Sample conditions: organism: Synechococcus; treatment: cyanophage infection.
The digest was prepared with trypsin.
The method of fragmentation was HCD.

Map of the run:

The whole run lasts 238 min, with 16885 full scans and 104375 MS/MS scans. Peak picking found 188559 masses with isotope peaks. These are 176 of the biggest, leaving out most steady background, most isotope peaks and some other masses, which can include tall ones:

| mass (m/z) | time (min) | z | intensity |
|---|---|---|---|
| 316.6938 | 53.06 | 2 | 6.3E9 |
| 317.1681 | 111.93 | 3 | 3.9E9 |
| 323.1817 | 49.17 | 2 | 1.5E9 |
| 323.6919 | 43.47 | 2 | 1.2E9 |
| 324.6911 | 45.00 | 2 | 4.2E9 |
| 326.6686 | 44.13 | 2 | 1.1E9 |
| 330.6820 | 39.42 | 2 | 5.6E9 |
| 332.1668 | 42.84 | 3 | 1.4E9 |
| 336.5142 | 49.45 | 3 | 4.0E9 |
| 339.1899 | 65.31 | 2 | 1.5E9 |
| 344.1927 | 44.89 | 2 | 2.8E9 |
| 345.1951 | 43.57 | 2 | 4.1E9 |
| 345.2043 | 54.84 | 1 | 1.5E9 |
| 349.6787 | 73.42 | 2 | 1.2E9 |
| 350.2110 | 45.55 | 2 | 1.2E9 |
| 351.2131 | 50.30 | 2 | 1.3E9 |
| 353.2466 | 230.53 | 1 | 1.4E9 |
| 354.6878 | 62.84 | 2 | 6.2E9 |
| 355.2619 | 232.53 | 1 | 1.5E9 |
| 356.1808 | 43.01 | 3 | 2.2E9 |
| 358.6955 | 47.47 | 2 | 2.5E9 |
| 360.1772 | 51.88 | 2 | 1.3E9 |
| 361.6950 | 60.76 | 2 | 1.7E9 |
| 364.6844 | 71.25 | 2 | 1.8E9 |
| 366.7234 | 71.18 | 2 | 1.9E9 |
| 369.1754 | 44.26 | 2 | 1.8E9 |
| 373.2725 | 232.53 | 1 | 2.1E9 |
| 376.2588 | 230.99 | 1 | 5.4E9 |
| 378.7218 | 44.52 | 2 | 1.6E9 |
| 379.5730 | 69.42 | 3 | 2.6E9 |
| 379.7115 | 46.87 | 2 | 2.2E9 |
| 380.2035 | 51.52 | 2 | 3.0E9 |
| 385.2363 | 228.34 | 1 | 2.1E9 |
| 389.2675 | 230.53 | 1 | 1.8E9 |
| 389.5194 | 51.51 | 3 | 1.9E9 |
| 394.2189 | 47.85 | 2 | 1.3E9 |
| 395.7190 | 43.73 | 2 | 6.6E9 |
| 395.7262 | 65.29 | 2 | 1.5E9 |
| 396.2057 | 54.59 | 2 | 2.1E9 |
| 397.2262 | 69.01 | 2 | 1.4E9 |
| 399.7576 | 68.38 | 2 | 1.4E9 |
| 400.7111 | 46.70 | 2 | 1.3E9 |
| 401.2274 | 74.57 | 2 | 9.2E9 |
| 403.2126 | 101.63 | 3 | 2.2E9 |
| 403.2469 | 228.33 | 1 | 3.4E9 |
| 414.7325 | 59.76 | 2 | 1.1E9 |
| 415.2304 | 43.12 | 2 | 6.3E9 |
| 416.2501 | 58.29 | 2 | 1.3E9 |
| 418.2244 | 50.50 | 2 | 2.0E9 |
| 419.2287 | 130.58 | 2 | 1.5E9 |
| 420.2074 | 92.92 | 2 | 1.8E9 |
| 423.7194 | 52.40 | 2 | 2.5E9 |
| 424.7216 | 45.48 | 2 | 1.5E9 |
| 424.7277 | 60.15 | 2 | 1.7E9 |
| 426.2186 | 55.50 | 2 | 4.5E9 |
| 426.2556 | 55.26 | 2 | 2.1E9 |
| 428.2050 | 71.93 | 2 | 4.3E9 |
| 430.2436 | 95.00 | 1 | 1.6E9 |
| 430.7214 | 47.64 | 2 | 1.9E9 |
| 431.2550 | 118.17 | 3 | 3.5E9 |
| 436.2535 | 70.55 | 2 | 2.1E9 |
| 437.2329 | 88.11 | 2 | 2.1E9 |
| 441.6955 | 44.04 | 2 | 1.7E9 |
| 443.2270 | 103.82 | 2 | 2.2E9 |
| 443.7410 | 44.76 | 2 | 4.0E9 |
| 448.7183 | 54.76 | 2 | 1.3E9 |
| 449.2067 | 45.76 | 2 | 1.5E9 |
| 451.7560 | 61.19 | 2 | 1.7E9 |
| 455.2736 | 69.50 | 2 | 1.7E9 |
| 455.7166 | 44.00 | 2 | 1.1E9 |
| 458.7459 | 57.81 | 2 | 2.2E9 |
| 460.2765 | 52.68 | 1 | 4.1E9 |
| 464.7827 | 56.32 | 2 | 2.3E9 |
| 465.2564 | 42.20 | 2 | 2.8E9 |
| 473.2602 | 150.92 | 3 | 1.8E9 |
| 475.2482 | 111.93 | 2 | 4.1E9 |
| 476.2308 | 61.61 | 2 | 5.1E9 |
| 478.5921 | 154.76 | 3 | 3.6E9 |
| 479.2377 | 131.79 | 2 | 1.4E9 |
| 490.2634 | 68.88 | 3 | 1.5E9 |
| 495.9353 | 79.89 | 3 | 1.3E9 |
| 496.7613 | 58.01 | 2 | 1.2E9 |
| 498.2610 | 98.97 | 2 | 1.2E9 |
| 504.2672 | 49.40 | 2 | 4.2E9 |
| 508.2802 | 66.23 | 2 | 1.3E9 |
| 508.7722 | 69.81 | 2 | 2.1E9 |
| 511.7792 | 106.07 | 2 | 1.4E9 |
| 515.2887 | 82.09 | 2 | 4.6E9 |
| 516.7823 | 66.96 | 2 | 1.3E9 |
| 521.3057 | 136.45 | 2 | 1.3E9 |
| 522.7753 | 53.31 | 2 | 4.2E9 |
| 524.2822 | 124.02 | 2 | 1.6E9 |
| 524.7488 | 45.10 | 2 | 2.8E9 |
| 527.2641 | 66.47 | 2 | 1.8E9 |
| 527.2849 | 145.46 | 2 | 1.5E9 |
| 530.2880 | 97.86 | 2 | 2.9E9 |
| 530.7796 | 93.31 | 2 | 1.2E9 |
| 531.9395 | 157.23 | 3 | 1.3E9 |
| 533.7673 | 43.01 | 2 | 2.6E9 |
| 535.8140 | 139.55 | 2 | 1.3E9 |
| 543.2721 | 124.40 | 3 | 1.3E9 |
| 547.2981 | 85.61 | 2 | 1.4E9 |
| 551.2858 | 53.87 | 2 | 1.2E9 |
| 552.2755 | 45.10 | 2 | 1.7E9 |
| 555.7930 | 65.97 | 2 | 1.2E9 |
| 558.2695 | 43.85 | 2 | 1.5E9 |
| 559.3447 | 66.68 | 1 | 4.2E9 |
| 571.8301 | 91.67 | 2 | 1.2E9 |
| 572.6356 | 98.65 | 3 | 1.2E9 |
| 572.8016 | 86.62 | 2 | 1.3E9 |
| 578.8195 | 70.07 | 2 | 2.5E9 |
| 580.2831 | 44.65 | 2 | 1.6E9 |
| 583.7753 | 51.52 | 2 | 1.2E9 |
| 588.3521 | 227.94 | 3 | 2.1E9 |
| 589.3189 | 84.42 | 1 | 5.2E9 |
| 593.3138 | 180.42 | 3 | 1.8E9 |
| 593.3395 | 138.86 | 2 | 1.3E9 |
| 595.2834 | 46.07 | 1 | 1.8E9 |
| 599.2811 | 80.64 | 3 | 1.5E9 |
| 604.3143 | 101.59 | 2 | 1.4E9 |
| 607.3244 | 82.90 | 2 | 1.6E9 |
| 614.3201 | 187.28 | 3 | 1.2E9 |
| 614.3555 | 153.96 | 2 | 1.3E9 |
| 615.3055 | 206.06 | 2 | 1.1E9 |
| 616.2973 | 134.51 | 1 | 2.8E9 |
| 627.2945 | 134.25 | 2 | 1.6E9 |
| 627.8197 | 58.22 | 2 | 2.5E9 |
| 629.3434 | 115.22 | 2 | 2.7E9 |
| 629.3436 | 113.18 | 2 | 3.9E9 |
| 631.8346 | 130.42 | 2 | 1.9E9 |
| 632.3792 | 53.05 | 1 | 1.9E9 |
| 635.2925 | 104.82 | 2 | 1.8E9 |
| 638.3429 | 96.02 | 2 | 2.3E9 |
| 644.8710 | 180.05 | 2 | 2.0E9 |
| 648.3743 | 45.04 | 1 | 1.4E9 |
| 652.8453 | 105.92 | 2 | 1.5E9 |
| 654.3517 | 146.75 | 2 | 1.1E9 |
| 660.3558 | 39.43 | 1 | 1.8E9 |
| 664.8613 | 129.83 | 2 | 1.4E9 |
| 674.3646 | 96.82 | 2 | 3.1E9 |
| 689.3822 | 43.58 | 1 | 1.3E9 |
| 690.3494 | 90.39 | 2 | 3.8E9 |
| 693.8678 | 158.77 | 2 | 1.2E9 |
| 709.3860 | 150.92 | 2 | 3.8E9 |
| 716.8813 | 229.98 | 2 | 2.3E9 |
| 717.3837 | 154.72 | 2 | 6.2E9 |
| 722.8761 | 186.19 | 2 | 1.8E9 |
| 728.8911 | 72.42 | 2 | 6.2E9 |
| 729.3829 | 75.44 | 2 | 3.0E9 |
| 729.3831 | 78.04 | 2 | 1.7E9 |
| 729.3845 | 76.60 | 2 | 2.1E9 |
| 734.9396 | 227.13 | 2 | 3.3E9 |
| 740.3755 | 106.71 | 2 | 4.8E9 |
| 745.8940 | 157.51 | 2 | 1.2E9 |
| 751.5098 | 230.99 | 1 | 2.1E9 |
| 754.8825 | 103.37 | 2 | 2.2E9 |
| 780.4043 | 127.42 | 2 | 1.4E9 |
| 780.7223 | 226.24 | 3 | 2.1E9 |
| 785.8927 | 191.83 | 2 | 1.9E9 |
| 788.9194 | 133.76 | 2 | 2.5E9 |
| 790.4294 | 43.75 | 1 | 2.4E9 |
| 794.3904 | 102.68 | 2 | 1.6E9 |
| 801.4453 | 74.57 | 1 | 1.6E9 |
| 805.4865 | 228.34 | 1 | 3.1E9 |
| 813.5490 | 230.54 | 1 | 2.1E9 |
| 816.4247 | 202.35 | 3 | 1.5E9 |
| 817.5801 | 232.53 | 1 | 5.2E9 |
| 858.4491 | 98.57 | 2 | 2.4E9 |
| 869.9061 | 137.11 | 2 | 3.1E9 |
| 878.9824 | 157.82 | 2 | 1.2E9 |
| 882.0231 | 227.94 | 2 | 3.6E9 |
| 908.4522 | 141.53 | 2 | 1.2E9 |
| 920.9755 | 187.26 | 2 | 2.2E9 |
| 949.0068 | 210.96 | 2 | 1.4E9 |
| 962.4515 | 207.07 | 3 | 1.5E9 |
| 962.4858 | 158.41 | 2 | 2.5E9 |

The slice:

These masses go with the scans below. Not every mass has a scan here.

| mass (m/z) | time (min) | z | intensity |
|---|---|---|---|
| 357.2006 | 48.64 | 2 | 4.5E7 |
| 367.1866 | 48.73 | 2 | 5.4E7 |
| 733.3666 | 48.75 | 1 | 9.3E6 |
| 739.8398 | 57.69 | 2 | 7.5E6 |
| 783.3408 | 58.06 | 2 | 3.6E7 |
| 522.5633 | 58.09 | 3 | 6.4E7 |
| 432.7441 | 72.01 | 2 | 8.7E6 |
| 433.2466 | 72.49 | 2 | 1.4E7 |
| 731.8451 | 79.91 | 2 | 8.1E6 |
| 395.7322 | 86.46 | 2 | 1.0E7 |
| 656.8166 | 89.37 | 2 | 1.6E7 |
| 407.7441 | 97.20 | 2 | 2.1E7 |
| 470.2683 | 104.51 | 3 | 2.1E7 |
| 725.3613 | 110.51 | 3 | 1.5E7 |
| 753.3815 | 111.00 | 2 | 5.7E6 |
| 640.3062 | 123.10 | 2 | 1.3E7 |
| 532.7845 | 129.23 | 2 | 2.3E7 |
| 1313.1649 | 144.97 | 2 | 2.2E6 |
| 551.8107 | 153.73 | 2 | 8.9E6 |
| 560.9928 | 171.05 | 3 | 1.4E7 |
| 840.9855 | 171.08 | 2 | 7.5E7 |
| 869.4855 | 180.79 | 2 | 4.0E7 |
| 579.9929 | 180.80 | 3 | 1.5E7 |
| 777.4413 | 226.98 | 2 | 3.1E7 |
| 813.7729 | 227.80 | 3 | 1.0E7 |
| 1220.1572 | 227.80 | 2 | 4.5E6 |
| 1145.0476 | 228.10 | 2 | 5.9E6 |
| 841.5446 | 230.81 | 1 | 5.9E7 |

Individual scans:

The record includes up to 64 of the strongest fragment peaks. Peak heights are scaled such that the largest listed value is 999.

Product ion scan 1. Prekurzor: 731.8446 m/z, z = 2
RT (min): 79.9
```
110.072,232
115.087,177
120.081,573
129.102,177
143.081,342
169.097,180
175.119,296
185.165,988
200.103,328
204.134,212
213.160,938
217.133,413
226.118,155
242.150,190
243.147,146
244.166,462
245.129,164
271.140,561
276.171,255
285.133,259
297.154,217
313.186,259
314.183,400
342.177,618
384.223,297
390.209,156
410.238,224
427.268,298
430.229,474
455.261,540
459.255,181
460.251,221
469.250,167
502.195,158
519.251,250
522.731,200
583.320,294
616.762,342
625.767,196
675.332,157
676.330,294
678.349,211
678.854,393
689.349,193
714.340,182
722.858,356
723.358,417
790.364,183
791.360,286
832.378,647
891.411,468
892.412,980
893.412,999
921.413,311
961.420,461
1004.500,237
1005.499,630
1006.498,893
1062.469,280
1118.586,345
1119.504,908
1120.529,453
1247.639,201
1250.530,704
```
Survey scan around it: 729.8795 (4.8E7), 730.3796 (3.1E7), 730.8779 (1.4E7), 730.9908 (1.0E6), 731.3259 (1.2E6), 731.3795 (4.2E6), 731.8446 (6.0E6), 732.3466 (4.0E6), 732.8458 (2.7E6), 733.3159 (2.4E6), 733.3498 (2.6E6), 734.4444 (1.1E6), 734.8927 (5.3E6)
Annotated peaks:
  175.119 y1
  390.209 y4
  519.251 y5
  832.378 y8
  961.420 y9
  1062.469 y10
  1250.530 y12
  625.767 y12(2+)
  213.160 b2
  522.731 y10-H2O(2+)
  616.762 y12-H2O(2+)
  185.165 a2
Shortlist:
  LVMGTETPDEGSAR (near certain)

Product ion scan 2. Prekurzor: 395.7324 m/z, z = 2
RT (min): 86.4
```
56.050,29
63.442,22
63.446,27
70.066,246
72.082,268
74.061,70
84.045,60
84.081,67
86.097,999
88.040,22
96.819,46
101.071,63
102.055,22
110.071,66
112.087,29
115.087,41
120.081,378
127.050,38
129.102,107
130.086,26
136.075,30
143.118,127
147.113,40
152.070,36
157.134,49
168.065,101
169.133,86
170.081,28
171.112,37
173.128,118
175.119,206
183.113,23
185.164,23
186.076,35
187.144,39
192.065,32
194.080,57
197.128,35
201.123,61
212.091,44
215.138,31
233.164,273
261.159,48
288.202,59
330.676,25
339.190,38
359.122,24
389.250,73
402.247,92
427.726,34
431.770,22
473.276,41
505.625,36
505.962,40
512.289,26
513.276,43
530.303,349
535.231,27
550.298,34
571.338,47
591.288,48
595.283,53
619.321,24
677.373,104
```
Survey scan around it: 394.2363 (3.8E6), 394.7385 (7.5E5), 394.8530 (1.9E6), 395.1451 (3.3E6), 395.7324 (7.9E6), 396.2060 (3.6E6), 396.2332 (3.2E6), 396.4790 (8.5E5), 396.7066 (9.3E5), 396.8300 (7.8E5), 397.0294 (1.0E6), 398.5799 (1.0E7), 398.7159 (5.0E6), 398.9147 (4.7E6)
Annotated peaks:
  175.119 y1
  288.202 y2
  402.247 y3
  530.303 y5
  677.373 y6
  339.190 y6(2+)
  261.159 b2
  513.276 y5-NH3
  330.676 y6-NH3(2+)
  233.164 a2
  86.097 immonium L/I
  112.087 immonium R-NH3
  120.081 immonium F
Shortlist:
  IFGANIR (near certain)

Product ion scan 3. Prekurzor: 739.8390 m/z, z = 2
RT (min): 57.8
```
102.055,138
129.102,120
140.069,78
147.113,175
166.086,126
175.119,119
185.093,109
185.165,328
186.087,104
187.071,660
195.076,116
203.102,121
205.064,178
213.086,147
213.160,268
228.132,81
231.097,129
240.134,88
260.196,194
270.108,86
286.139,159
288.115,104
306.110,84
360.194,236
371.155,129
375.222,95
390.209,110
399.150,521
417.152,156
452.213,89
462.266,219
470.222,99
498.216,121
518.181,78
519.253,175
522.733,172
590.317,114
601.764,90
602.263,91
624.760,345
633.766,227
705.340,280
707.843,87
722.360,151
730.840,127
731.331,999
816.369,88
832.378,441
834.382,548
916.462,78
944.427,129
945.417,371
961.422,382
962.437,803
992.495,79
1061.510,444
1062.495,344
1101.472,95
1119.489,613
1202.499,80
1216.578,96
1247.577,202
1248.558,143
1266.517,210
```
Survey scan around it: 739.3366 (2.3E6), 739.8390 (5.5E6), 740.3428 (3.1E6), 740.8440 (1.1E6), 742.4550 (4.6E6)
Relative to scan 1, this peptide measures about 15.99 Da heavier. Shared peaks include that scan's b2, y1, y4, y5, y8 and y9. Moved by the same mass, divided by the ion's charge: that scan's y12 to 1266.517, y12(2+) to 633.766.
Annotated peaks:
  175.119 y1
  390.209 y4
  519.253 y5
  731.331 y7
  832.378 y8
  961.422 y9
  1119.489 y11
  1266.517 y12
  633.766 y12(2+)
  213.160 b2
  360.194 b3
  522.733 y10-H2O(2+)
  1101.472 y11-H2O
  601.764 y12-CH4SO(2+)
  624.760 y12-H2O(2+)
  185.165 a2
  707.843 precursor-CH4SO(2+)
  730.840 precursor-H2O(2+)
  306.110 internal M[Oxidation]GT
  399.150 internal PDEG
  102.055 immonium E
  602.263 y12-CH4SO(2+) isotope
Shortlist:
  LVM[Oxidation]GTETPDEGSAR (very likely)

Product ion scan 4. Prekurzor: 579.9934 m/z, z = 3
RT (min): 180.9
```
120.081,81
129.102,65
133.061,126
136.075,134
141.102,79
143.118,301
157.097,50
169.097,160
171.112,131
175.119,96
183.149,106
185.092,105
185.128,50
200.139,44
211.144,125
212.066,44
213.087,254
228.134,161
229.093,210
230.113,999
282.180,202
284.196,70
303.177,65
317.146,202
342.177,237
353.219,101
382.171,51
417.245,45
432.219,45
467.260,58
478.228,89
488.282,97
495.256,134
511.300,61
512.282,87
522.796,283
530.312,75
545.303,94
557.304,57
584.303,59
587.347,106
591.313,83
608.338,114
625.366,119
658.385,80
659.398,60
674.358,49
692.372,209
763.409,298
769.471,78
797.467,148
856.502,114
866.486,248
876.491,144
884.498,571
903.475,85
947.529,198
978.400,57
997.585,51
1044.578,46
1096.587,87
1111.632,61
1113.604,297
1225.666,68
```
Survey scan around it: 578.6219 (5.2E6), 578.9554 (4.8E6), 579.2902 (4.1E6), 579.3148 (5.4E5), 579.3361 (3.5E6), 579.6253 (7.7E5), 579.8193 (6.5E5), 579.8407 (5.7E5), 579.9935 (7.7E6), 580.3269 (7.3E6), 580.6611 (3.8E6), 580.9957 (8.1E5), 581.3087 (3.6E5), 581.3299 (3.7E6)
Annotated peaks:
  133.061 y1
  230.113 y2
  317.146 y3
  584.303 y6
  903.475 y8
  1113.604 y10
  557.304 y10(2+)
  171.112 b2
  284.196 b3
  512.282 b5
  625.366 b6
  213.087 y2-NH3
  1096.587 y10-NH3
  495.256 b5-NH3
  608.338 b6-NH3
  143.118 a2
  342.177 internal INN
  530.312 internal PLYR
  136.075 immonium Y
Shortlist:
  GLINNLPLYRPGISPN (near certain)

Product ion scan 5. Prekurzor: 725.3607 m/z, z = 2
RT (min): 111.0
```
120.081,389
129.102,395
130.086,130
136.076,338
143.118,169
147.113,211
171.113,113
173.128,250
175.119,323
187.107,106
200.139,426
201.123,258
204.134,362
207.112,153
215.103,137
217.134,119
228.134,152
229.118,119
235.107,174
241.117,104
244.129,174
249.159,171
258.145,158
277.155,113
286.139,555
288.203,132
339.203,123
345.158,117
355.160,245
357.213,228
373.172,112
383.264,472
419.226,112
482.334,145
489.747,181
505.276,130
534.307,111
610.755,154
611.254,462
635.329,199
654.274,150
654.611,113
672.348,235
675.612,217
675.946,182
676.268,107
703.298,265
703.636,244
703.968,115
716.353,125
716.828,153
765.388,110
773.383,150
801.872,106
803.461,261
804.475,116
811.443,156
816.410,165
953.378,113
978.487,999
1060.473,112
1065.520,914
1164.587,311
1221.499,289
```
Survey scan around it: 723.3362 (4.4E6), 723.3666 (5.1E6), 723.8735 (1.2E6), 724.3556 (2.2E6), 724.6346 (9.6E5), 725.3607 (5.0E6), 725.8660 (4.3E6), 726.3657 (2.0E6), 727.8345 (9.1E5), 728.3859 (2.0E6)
Annotated peaks:
  175.119 y1
  288.203 y2
  978.487 y8
  489.747 y8(2+)
  1065.520 y9
  1164.587 y10
  215.103 b2
  286.139 b3
  187.107 a2
  258.145 a3
  716.353 precursor-H2O(2+)
  373.172 internal N[Deamidated]AVS
  136.076 immonium Y
Shortlist:
  VN[Deamidated]AVSPTYAEEIR (near certain)

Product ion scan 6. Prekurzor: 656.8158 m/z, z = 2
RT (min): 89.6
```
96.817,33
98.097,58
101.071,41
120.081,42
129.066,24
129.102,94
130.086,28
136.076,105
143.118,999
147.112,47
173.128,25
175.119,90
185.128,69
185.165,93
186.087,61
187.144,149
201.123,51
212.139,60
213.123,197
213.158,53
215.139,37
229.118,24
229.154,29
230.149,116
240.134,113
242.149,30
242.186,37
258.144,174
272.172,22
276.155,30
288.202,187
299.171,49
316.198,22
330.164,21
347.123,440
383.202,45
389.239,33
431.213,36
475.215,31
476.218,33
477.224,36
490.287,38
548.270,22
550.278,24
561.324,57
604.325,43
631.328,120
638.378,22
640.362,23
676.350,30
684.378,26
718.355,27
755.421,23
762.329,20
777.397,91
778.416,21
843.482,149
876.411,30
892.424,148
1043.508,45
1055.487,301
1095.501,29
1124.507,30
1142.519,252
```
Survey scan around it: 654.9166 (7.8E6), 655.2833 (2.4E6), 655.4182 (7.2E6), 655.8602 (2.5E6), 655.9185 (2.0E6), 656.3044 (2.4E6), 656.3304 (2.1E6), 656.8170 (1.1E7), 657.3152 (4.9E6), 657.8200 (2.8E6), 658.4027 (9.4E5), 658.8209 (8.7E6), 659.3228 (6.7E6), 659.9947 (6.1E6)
Annotated peaks:
  147.112 y1
  276.155 y2
  389.239 y3
  490.287 y4
  561.324 y5
  676.350 y6
  777.397 y7
  892.424 y8
  1055.487 y9
  1142.519 y10
  258.144 b2
  129.102 y1-H2O
  130.086 y1-NH3
  330.164 y6-NH3(2+)
  1124.507 y10-H2O
  240.134 b2-H2O
  143.118 a1
  230.149 a2
  187.144 internal TI-CO
  215.139 internal TI
  136.076 immonium Y
Shortlist:
  [Carbamidomethyl]-LSYDTDATIEK (very likely)

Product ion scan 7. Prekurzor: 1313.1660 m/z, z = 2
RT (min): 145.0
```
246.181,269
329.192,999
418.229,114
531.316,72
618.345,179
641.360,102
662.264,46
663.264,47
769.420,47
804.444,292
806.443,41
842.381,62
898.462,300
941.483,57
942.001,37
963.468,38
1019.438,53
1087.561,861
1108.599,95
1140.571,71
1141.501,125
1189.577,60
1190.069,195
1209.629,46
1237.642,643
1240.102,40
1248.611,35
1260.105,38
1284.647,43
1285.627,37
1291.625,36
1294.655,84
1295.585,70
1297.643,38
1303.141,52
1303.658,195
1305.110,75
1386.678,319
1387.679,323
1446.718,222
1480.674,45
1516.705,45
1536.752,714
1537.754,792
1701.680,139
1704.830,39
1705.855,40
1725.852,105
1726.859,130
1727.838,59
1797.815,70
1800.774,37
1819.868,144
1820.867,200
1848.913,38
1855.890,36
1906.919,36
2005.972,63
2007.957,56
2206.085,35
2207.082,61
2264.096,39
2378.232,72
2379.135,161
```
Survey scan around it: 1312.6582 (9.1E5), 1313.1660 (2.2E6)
Annotated peaks:
  246.181 y2
  418.229 y4
  531.316 y5
  618.345 y6
  804.444 y8
  1087.561 y11
  1386.678 y14
  1725.852 y17
  641.360 b5
  769.420 b6
  898.462 b7
  1108.599 b9
  1237.642 b10
  1536.752 b13
  1704.830 b15
  1819.868 b16
  2005.972 b18
  2206.085 b20
  1189.577 b22(2+)
  2207.082 y21-H2O
  1303.141 precursor-H2O(2+)
  1190.069 b22(2+) isotope
  1387.679 y14 isotope
  1537.754 b13 isotope
  1726.859 y17 isotope
  1820.867 b16 isotope
Shortlist:
  LREIEQEPLEPSDPADSVSLGDVK at M+2 (near certain)

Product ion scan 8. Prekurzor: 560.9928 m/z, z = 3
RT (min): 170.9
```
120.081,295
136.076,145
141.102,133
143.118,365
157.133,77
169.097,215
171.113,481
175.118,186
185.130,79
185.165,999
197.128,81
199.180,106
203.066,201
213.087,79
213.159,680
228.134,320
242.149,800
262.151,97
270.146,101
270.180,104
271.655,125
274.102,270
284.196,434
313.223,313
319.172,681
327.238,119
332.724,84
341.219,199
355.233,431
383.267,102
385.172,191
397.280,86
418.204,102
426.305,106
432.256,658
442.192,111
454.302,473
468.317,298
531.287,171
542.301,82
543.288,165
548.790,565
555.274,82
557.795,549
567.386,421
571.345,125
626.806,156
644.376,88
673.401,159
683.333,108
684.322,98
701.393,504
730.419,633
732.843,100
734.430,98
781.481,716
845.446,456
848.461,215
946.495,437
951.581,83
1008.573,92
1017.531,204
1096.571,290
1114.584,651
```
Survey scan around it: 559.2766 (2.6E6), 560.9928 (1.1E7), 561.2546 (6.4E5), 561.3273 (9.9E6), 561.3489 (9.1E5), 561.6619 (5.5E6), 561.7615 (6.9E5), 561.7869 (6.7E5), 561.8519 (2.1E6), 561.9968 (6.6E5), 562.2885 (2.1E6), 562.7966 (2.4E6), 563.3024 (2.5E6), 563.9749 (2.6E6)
Annotated peaks:
  175.118 y1
  262.151 y2
  319.172 y3
  432.256 y4
  673.401 y6
  730.419 y7
  845.446 y8
  946.495 y9
  1017.531 y10
  1114.584 y11
  557.795 y11(2+)
  213.159 b2
  284.196 b3
  383.267 b4
  454.302 b5
  567.386 b6
  1008.573 b11
  542.301 y5-H2O
  543.288 y5-NH3
  271.655 y5-H2O(2+)
  1096.571 y11-H2O
  548.790 y11-H2O(2+)
  185.165 a2
  426.305 a5
  141.102 internal PA-CO
  143.118 internal VA-CO
  157.133 internal AL-CO
  169.097 internal PA
  171.113 internal VA
  185.130 internal AL
  242.149 internal LQ
  270.146 internal PAT
  270.180 internal VAV
  274.102 internal TDG
  341.219 internal VAVA
  355.233 internal LQL
  385.172 internal PATD
  442.192 internal PATDG
  555.274 internal PATDGL
Shortlist:
  IVAVALPATDGLQLGSR (near certain)

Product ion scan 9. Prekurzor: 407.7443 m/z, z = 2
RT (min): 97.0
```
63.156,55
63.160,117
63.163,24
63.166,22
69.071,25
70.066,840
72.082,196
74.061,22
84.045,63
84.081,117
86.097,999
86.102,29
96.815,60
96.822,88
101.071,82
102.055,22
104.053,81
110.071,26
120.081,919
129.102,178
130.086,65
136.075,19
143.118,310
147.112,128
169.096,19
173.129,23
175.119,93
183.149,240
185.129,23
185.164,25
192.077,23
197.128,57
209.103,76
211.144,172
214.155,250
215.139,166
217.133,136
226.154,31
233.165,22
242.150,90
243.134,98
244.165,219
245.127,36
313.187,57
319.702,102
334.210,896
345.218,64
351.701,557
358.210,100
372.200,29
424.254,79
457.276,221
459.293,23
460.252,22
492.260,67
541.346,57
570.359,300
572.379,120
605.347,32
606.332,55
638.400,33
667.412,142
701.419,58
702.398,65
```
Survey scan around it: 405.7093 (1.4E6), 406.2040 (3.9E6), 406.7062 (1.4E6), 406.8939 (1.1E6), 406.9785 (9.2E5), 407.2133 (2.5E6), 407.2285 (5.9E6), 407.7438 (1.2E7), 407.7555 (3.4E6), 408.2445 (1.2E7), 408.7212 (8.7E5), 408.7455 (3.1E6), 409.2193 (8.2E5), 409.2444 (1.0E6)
Annotated peaks:
  147.112 y1
  244.165 y2
  570.359 y5
  667.412 y6
  334.210 y6(2+)
  245.127 b2
  358.210 b3
  457.276 b4
  129.102 y1-H2O
  130.086 y1-NH3
  226.154 y2-H2O
  217.133 a2
  183.149 internal PL-CO
  211.144 internal PL
  424.254 internal PLVN
  70.066 immonium P
  72.082 immonium V
  84.081 immonium K-NH3
  86.097 immonium L/I
  120.081 immonium F
Shortlist:
  FPLVNPK (near certain)

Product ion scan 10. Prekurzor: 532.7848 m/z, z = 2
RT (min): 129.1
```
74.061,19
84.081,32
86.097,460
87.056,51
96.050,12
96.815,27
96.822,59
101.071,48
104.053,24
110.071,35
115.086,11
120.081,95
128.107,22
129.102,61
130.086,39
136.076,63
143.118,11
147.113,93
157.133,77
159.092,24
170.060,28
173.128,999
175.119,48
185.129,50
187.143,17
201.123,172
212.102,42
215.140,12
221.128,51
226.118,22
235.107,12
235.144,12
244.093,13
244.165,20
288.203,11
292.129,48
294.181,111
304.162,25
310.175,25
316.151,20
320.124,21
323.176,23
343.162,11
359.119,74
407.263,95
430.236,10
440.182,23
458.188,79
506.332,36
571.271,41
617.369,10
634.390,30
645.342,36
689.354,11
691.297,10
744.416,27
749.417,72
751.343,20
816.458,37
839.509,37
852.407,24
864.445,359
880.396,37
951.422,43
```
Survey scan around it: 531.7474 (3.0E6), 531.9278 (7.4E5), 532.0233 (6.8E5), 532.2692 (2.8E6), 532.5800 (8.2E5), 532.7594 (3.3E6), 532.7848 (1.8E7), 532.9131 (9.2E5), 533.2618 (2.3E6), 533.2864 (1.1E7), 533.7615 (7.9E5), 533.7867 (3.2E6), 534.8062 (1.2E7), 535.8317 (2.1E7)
Annotated peaks:
  147.113 y1
  294.181 y2
  407.263 y3
  506.332 y4
  634.390 y5
  749.417 y6
  864.445 y7
  201.123 b2
  316.151 b3
  129.102 y1-H2O
  130.086 y1-NH3
  617.369 y5-NH3
  173.128 a2
  244.093 internal DQ
  343.162 internal DQV
  359.119 internal DDQ
  458.188 internal DDQV
  84.081 immonium K-NH3
  86.097 immonium L/I
  101.071 immonium Q
  120.081 immonium F
Shortlist:
  SLDDQVLFK (near certain)

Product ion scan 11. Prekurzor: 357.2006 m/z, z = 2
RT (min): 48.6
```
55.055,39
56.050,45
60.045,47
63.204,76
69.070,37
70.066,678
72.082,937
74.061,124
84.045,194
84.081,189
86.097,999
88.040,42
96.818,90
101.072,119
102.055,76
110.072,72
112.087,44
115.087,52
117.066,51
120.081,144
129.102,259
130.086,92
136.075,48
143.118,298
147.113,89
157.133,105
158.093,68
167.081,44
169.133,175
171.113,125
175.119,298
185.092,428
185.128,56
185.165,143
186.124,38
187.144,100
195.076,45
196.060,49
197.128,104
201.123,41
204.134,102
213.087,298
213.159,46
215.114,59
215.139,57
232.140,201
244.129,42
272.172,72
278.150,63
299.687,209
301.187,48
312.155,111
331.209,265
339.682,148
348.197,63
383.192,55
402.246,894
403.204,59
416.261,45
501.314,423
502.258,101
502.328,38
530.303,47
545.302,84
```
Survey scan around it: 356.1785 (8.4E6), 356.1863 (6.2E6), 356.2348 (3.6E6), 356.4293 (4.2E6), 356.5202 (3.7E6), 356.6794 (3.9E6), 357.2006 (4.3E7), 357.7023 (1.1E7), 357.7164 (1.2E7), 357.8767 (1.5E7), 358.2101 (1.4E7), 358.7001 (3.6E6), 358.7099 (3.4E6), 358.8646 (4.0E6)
Annotated peaks:
  175.119 y1
  232.140 y2
  331.209 y3
  402.246 y4
  501.314 y5
  299.687 y6(2+)
  213.087 b2
  312.155 b3
  383.192 b4
  158.093 y1-NH3
  215.114 y2-NH3
  195.076 b2-H2O
  88.040 a1
  185.092 a2
  348.197 precursor-H2O(2+)
  143.118 internal VA-CO
  169.133 internal PV-CO
  171.113 internal VA
  197.128 internal PV
  70.066 immonium P
  72.082 immonium V
  112.087 immonium R-NH3
Shortlist:
  DPVAVGR (near certain)

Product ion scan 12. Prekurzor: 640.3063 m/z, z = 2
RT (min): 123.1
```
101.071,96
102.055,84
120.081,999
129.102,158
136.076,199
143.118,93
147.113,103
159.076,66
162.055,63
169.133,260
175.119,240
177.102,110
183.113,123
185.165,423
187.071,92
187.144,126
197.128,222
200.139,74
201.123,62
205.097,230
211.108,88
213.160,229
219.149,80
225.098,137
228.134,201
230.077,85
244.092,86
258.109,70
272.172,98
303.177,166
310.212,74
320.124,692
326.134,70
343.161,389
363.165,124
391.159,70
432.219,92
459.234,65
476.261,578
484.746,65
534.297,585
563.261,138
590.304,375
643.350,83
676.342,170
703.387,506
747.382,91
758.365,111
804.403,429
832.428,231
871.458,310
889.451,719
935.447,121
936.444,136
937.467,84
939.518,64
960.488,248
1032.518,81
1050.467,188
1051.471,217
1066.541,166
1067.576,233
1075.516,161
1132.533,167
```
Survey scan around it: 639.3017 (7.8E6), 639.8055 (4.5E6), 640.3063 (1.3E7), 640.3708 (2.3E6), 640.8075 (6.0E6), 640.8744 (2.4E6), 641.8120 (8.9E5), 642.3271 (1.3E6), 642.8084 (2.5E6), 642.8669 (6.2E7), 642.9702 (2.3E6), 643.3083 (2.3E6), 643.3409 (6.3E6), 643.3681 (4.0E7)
Annotated peaks:
  175.119 y1
  476.261 y4
  590.304 y5
  703.387 y6
  832.428 y7
  889.451 y8
  960.488 y9
  1075.516 y10
  1132.533 y11
  205.097 b2
  320.124 b3
  391.159 b4
  459.234 y4-NH3
  177.102 a2
  363.165 a4
  159.076 internal DA-CO
  187.071 internal DA
  200.139 internal LN-CO
  228.134 internal LN
  244.092 internal GDA
  258.109 internal AGE
  102.055 immonium E
  120.081 immonium F
Shortlist:
  FGDAGELNPGFR (near certain)

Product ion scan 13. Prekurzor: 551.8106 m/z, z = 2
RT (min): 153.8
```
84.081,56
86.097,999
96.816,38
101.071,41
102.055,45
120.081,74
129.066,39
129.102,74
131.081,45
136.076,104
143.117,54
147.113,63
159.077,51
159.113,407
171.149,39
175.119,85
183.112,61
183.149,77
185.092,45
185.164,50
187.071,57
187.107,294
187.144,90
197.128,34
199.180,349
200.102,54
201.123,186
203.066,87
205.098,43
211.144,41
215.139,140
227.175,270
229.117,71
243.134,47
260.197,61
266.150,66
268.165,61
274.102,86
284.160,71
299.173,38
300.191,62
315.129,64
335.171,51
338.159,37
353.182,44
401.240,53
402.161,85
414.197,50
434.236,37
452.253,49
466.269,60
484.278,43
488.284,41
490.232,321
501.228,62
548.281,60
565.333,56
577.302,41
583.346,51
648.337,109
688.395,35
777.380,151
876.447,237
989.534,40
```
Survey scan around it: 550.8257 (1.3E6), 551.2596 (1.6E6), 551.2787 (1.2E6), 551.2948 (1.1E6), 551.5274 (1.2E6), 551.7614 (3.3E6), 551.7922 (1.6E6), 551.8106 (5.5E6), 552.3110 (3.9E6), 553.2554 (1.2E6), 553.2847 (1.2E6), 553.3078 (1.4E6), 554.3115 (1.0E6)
Annotated peaks:
  147.113 y1
  260.197 y2
  577.302 y5
  648.337 y6
  777.380 y7
  876.447 y8
  989.534 y9
  227.175 b2
  129.102 y1-H2O
  199.180 a2
  84.081 immonium K-NH3
  86.097 immonium L/I
  102.055 immonium E
Shortlist:
  LLVEAMADLK (near certain)

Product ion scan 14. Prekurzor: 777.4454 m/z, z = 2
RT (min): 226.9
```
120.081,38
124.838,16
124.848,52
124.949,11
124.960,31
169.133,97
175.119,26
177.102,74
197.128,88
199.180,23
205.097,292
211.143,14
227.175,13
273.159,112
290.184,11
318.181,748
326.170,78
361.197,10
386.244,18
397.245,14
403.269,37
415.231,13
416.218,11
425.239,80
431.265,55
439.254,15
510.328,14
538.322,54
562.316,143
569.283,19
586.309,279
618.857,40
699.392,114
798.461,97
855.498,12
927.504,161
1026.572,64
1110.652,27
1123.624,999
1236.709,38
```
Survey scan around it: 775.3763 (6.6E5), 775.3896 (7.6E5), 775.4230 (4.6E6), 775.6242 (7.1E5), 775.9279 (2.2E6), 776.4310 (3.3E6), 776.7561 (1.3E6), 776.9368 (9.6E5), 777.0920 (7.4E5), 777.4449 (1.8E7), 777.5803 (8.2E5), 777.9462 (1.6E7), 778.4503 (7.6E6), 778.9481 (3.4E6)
Annotated peaks:
  175.119 y1
  361.197 y2
  586.309 y5
  699.392 y6
  798.461 y7
  927.504 y8
  1026.572 y9
  1123.624 y10
  562.316 y10(2+)
  1236.709 y11
  618.857 y11(2+)
  205.097 b2
  318.181 b3
  431.265 b4
  855.498 b8
  569.283 y5-NH3
  177.102 a2
  290.184 a3
  403.269 a4
  169.133 internal PV-CO
  197.128 internal PV
  199.180 internal LL-CO
  211.143 internal LP
  227.175 internal LL
  326.170 internal PVE
  425.239 internal PVEV
  439.254 internal LPVE
  538.322 internal PVEVL
  120.081 immonium F
Shortlist:
  GFLLPVEVLPGAWR (near certain)

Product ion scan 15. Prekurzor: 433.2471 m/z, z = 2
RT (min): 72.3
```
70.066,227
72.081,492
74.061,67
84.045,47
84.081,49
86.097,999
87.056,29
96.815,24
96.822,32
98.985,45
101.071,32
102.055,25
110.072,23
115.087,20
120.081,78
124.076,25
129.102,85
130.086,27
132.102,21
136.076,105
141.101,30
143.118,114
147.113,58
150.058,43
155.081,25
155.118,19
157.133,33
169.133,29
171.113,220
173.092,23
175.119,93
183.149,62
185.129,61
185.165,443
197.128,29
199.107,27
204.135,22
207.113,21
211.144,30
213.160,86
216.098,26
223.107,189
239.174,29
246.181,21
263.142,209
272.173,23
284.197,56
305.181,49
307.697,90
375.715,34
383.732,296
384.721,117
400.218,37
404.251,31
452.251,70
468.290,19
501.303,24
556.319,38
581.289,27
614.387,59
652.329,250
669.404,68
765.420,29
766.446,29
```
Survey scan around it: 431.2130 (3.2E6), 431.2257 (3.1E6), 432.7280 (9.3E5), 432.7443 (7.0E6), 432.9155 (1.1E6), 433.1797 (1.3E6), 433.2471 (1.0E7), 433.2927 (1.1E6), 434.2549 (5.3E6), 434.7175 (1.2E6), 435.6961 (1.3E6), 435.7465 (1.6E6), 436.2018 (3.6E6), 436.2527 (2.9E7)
Annotated peaks:
  147.113 y1
  246.181 y2
  404.251 y4
  614.387 y6
  307.697 y6(2+)
  129.102 y1-H2O
  130.086 y1-NH3
  223.107 a2
  157.133 internal IA-CO
  183.149 internal PI-CO
  185.129 internal IA
  211.144 internal PI
  70.066 immonium P
  72.081 immonium V
  84.081 immonium K-NH3
  86.097 immonium L/I
  136.076 immonium Y
Shortlist:
  SYPIASVK at M+1 (toss-up)

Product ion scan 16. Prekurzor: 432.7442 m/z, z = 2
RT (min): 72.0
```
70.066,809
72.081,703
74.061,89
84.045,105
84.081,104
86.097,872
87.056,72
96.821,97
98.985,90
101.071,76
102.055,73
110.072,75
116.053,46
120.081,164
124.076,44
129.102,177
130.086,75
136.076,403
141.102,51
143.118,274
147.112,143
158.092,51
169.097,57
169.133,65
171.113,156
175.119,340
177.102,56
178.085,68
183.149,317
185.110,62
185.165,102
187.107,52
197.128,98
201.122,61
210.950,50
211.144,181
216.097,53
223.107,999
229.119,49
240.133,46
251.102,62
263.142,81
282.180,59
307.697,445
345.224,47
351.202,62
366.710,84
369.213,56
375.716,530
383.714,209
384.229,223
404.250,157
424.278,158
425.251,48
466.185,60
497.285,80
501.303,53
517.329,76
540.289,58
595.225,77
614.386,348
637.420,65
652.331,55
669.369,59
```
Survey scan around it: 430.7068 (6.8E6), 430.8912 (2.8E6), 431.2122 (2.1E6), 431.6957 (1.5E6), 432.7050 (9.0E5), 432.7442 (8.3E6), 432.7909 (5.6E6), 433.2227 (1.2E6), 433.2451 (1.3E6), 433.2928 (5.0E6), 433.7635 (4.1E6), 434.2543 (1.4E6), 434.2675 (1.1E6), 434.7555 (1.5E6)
Annotated peaks:
  147.112 y1
  404.250 y4
  517.329 y5
  614.386 y6
  307.697 y6(2+)
  251.102 b2
  129.102 y1-H2O
  130.086 y1-NH3
  223.107 a2
  169.097 internal SV-H2O
  183.149 internal PI-CO
  187.107 internal SV
  211.144 internal PI
  282.180 internal PIA
  369.213 internal PIAS
  70.066 immonium P
  72.081 immonium V
  84.081 immonium K-NH3
  86.097 immonium L/I
  136.076 immonium Y
Shortlist:
  SYPIASVK (very likely)

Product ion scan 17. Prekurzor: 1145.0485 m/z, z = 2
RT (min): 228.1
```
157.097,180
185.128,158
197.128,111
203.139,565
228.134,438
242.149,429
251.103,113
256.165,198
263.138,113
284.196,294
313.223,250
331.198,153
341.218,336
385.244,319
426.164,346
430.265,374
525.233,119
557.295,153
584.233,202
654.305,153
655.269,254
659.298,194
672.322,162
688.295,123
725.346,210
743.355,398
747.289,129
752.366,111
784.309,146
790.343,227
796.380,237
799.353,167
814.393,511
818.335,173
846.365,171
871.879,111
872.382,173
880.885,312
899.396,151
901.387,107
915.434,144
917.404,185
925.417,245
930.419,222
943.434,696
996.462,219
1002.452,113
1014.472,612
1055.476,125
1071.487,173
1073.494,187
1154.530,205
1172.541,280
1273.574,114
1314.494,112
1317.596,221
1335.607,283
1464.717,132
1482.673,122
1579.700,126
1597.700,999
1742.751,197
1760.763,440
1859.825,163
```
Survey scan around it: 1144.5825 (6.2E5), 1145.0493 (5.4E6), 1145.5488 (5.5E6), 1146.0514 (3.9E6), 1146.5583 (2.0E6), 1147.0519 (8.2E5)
Annotated peaks:
  203.139 y2
  331.198 y4
  430.265 y5
  284.196 b3
  385.244 b4
  557.295 b6
  672.322 b7
  743.355 b8
  814.393 b9
  943.434 b10
  1014.472 b11
  1071.487 b12
  1172.541 b13
  1335.607 b14
  1482.673 b15
  1597.700 b16
  1760.763 b17
  1859.825 b18
  185.128 y2-H2O
  256.165 y3-H2O
  654.305 b7-H2O
  725.346 b8-H2O
  796.380 b9-H2O
  925.417 b10-H2O
  996.462 b11-H2O
  1154.530 b13-H2O
  1317.596 b14-H2O
  1579.700 b16-H2O
  1742.751 b17-H2O
  915.434 a10
  157.097 internal VG
  228.134 internal VGA
  242.149 internal GAL
  263.138 internal YV
  341.218 internal VGAL
  426.164 internal YFD
  525.233 internal FDYV
Shortlist:
  GLLTGDDAAEAGTYFDYVVGALA (near certain)

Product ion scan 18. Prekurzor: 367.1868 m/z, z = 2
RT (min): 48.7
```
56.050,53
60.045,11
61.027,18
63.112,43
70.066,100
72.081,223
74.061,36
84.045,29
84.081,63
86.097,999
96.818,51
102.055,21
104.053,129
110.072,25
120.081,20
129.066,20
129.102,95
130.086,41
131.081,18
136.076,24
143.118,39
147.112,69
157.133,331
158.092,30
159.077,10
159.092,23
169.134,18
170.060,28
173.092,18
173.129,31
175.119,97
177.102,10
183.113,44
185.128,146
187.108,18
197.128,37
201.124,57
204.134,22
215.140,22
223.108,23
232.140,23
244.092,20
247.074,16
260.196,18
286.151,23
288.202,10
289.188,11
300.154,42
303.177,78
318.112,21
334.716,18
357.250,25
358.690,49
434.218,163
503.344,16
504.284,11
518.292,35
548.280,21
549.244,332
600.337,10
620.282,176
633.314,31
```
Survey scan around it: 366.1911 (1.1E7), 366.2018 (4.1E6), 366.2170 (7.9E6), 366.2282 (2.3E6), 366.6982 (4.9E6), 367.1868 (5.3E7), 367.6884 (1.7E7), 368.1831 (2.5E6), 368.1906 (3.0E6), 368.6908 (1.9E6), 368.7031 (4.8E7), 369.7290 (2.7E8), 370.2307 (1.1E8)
Annotated peaks:
  175.119 y1
  232.140 y2
  303.177 y3
  434.218 y4
  549.244 y5
  620.282 y6
  185.128 b2
  300.154 b3
  158.092 y1-NH3
  286.151 y3-NH3
  157.133 a2
  129.066 internal AG
  247.074 internal DM
  318.112 internal ADM
  86.097 immonium L/I
  104.053 immonium M
Shortlist:
  LADMAGR (near certain)

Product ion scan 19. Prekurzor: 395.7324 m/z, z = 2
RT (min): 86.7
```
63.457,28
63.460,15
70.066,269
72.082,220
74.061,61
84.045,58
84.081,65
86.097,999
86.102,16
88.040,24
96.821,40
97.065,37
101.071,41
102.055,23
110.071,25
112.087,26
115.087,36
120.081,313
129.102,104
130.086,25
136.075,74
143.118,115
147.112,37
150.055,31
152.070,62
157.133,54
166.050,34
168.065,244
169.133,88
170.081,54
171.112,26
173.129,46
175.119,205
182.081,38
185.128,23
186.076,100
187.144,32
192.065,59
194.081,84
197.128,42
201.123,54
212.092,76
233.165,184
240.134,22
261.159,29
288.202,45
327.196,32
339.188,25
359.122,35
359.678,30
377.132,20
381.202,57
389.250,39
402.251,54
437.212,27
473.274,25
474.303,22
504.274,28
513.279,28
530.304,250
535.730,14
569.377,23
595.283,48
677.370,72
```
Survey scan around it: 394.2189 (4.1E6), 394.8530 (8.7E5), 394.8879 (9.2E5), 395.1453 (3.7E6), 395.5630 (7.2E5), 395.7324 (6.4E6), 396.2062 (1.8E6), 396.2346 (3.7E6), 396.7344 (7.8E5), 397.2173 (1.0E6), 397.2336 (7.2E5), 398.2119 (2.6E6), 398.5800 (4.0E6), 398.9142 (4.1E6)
The same precursor as scan 2 and at about the same time. The peaks in common include that scan's b2, y1, y2, y5, y6 and y6(2+).
Annotated peaks:
  175.119 y1
  288.202 y2
  530.304 y5
  677.370 y6
  339.188 y6(2+)
  261.159 b2
  513.279 y5-NH3
  233.165 a2
  86.097 immonium L/I
  112.087 immonium R-NH3
  120.081 immonium F
Shortlist:
  IFGANIR (near certain)

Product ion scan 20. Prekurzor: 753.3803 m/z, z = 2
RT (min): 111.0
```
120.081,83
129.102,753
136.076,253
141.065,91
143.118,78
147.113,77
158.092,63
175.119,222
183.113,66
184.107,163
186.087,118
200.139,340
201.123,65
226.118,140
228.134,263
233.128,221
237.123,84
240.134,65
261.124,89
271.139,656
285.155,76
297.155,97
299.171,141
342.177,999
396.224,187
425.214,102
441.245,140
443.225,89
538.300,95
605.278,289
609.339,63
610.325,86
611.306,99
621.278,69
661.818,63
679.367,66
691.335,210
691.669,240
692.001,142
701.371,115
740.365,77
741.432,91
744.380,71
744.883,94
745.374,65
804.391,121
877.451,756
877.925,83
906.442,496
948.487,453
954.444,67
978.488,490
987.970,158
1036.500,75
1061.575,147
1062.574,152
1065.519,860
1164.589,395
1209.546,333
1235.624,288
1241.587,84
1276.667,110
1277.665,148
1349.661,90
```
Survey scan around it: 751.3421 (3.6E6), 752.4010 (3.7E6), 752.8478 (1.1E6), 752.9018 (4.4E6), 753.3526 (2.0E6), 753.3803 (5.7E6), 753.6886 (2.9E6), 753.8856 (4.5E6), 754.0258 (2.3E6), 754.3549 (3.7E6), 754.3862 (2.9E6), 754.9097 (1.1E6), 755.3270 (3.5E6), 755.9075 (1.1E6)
Against scan 5, this peptide measures about 56.04 Da heavier. Shared peaks include that scan's y1, y8, y9 and y10. Moved by the same mass: scan 5's b2 to 271.139, b3 to 342.177.
Annotated peaks:
  175.119 y1
  978.488 y8
  1065.519 y9
  1164.589 y10
  1235.624 y11
  1349.661 y12
  271.139 b2
  342.177 b3
  441.245 b4
  158.092 y1-NH3
  129.102 a1
  744.380 precursor-H2O(2+)
  186.087 internal NA
  285.155 internal NAV
  136.076 immonium Y
  744.883 precursor-H2O(2+) isotope
Shortlist:
  [Carbamidomethyl]-VNAVSPTYAEEIR (very likely)

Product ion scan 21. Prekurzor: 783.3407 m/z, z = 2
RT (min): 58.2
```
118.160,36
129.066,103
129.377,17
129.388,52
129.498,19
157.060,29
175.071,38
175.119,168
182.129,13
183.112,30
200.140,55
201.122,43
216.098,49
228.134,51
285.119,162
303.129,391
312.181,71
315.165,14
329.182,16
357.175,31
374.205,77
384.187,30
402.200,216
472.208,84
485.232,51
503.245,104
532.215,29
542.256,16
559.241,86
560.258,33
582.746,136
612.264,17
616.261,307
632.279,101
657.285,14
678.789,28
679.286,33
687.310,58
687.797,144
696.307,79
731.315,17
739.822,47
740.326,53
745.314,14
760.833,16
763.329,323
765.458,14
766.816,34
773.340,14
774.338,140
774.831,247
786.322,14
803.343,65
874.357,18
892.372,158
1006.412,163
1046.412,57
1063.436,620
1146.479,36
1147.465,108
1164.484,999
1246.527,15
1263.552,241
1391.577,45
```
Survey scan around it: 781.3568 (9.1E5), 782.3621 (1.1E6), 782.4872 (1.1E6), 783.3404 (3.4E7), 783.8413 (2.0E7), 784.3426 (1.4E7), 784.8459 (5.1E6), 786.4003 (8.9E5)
Annotated peaks:
  175.119 y1
  312.181 y2
  472.208 y3
  559.241 y4
  616.261 y5
  763.329 y6
  892.372 y7
  1006.412 y8
  1063.436 y9
  1164.484 y10
  582.746 y10(2+)
  1263.552 y11
  632.279 y11(2+)
  696.307 y12(2+)
  739.822 y13(2+)
  175.071 b2
  303.129 b3
  402.200 b4
  503.245 b5
  745.314 y6-H2O
  874.357 y7-H2O
  1046.412 y9-NH3
  1146.479 y10-H2O
  1147.465 y10-NH3
  1246.527 y11-NH3
  687.310 y12-H2O(2+)
  687.797 y12-NH3(2+)
  731.315 y13-NH3(2+)
  157.060 b2-H2O
  285.119 b3-H2O
  384.187 b4-H2O
  485.232 b5-H2O
  542.256 b6-H2O
  657.285 b7-NH3
  786.322 b8-NH3
  374.205 a4
  774.338 precursor-H2O(2+)
  774.831 precursor-NH3(2+)
  183.112 internal VT-H2O
  200.140 internal QV-CO
  201.122 internal VT
  216.098 internal SQ
  228.134 internal QV
  315.165 internal SQV
  329.182 internal QVT
  740.326 y13(2+) isotope
Shortlist:
  SSQVTGNEFGSC[Carbamidomethyl]HR (near certain)

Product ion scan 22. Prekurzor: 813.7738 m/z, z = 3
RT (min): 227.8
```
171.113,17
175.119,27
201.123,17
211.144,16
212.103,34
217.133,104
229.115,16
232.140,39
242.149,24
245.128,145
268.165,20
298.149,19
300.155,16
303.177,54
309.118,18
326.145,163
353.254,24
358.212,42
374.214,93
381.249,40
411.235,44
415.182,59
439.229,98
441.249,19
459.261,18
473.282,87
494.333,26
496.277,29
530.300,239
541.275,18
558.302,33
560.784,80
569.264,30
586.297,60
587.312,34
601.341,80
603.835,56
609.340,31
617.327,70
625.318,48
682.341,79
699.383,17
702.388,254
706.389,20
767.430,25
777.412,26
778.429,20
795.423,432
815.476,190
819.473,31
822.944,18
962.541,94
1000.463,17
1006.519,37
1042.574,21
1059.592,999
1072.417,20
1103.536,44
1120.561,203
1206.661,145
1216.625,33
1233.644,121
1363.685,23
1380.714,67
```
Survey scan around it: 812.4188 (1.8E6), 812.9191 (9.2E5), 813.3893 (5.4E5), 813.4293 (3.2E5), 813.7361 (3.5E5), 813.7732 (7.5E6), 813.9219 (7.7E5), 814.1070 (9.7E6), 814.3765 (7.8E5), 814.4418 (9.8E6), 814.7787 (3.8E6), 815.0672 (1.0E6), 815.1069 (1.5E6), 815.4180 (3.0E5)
Annotated peaks:
  175.119 y1
  232.140 y2
  303.177 y3
  374.214 y4
  473.282 y5
  601.341 y6
  702.388 y7
  815.476 y8
  962.541 y9
  1059.592 y10
  530.300 y10(2+)
  1206.661 y11
  603.835 y11(2+)
  822.944 y15(2+)
  171.113 b2
  300.155 b3
  415.182 b4
  625.318 b6
  682.341 b7
  795.423 b8
  1006.519 b10
  1120.561 b11
  1233.644 b12
  1380.714 b13
  1042.574 y10-NH3
  777.412 b8-H2O
  1103.536 b11-NH3
  1216.625 b12-NH3
  1363.685 b13-NH3
  767.430 a8
  211.144 internal PL
  212.103 internal PN
  217.133 internal FP-CO
  242.149 internal VAA
  245.128 internal FP
  268.165 internal PLG
  326.145 internal PNN
  358.212 internal LFP
  381.249 internal PLGI
  439.229 internal IPNN
  459.261 internal PFIT
  586.297 internal PNNLF
Shortlist:
  IGEDPLGIPNNLFPFITQVAAGR (near certain)

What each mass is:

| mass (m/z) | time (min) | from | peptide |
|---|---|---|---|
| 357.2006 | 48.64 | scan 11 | DPVAVGR |
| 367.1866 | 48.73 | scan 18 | LADMAGR |
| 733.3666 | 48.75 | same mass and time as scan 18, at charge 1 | LADMAGR |
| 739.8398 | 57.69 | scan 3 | LVM[Oxidation]GTETPDEGSAR |
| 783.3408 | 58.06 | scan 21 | SSQVTGNEFGSC[Carbamidomethyl]HR |
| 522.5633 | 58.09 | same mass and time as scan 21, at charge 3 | SSQVTGNEFGSC[Carbamidomethyl]HR |
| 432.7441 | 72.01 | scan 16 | SYPIASVK |
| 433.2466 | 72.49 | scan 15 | SYPIASVK at M+1 (only a guess) |
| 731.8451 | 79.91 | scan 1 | LVMGTETPDEGSAR |
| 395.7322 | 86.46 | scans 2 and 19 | IFGANIR |
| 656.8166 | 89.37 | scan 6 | [Carbamidomethyl]-LSYDTDATIEK |
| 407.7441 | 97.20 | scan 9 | FPLVNPK |
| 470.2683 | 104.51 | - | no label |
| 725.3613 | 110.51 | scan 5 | VN[Deamidated]AVSPTYAEEIR |
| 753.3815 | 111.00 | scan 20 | [Carbamidomethyl]-VNAVSPTYAEEIR |
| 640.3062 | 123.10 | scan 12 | FGDAGELNPGFR |
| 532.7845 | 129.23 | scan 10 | SLDDQVLFK |
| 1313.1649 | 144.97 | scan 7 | LREIEQEPLEPSDPADSVSLGDVK at M+2 |
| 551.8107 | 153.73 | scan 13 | LLVEAMADLK |
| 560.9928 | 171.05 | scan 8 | IVAVALPATDGLQLGSR |
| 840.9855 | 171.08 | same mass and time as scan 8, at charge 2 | IVAVALPATDGLQLGSR |
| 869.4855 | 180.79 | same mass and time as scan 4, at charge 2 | GLINNLPLYRPGISPN |
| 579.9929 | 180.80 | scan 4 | GLINNLPLYRPGISPN |
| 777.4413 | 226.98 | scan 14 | GFLLPVEVLPGAWR |
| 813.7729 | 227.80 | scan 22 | IGEDPLGIPNNLFPFITQVAAGR |
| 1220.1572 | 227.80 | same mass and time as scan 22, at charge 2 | IGEDPLGIPNNLFPFITQVAAGR |
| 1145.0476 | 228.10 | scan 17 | GLLTGDDAAEAGTYFDYVVGALA |
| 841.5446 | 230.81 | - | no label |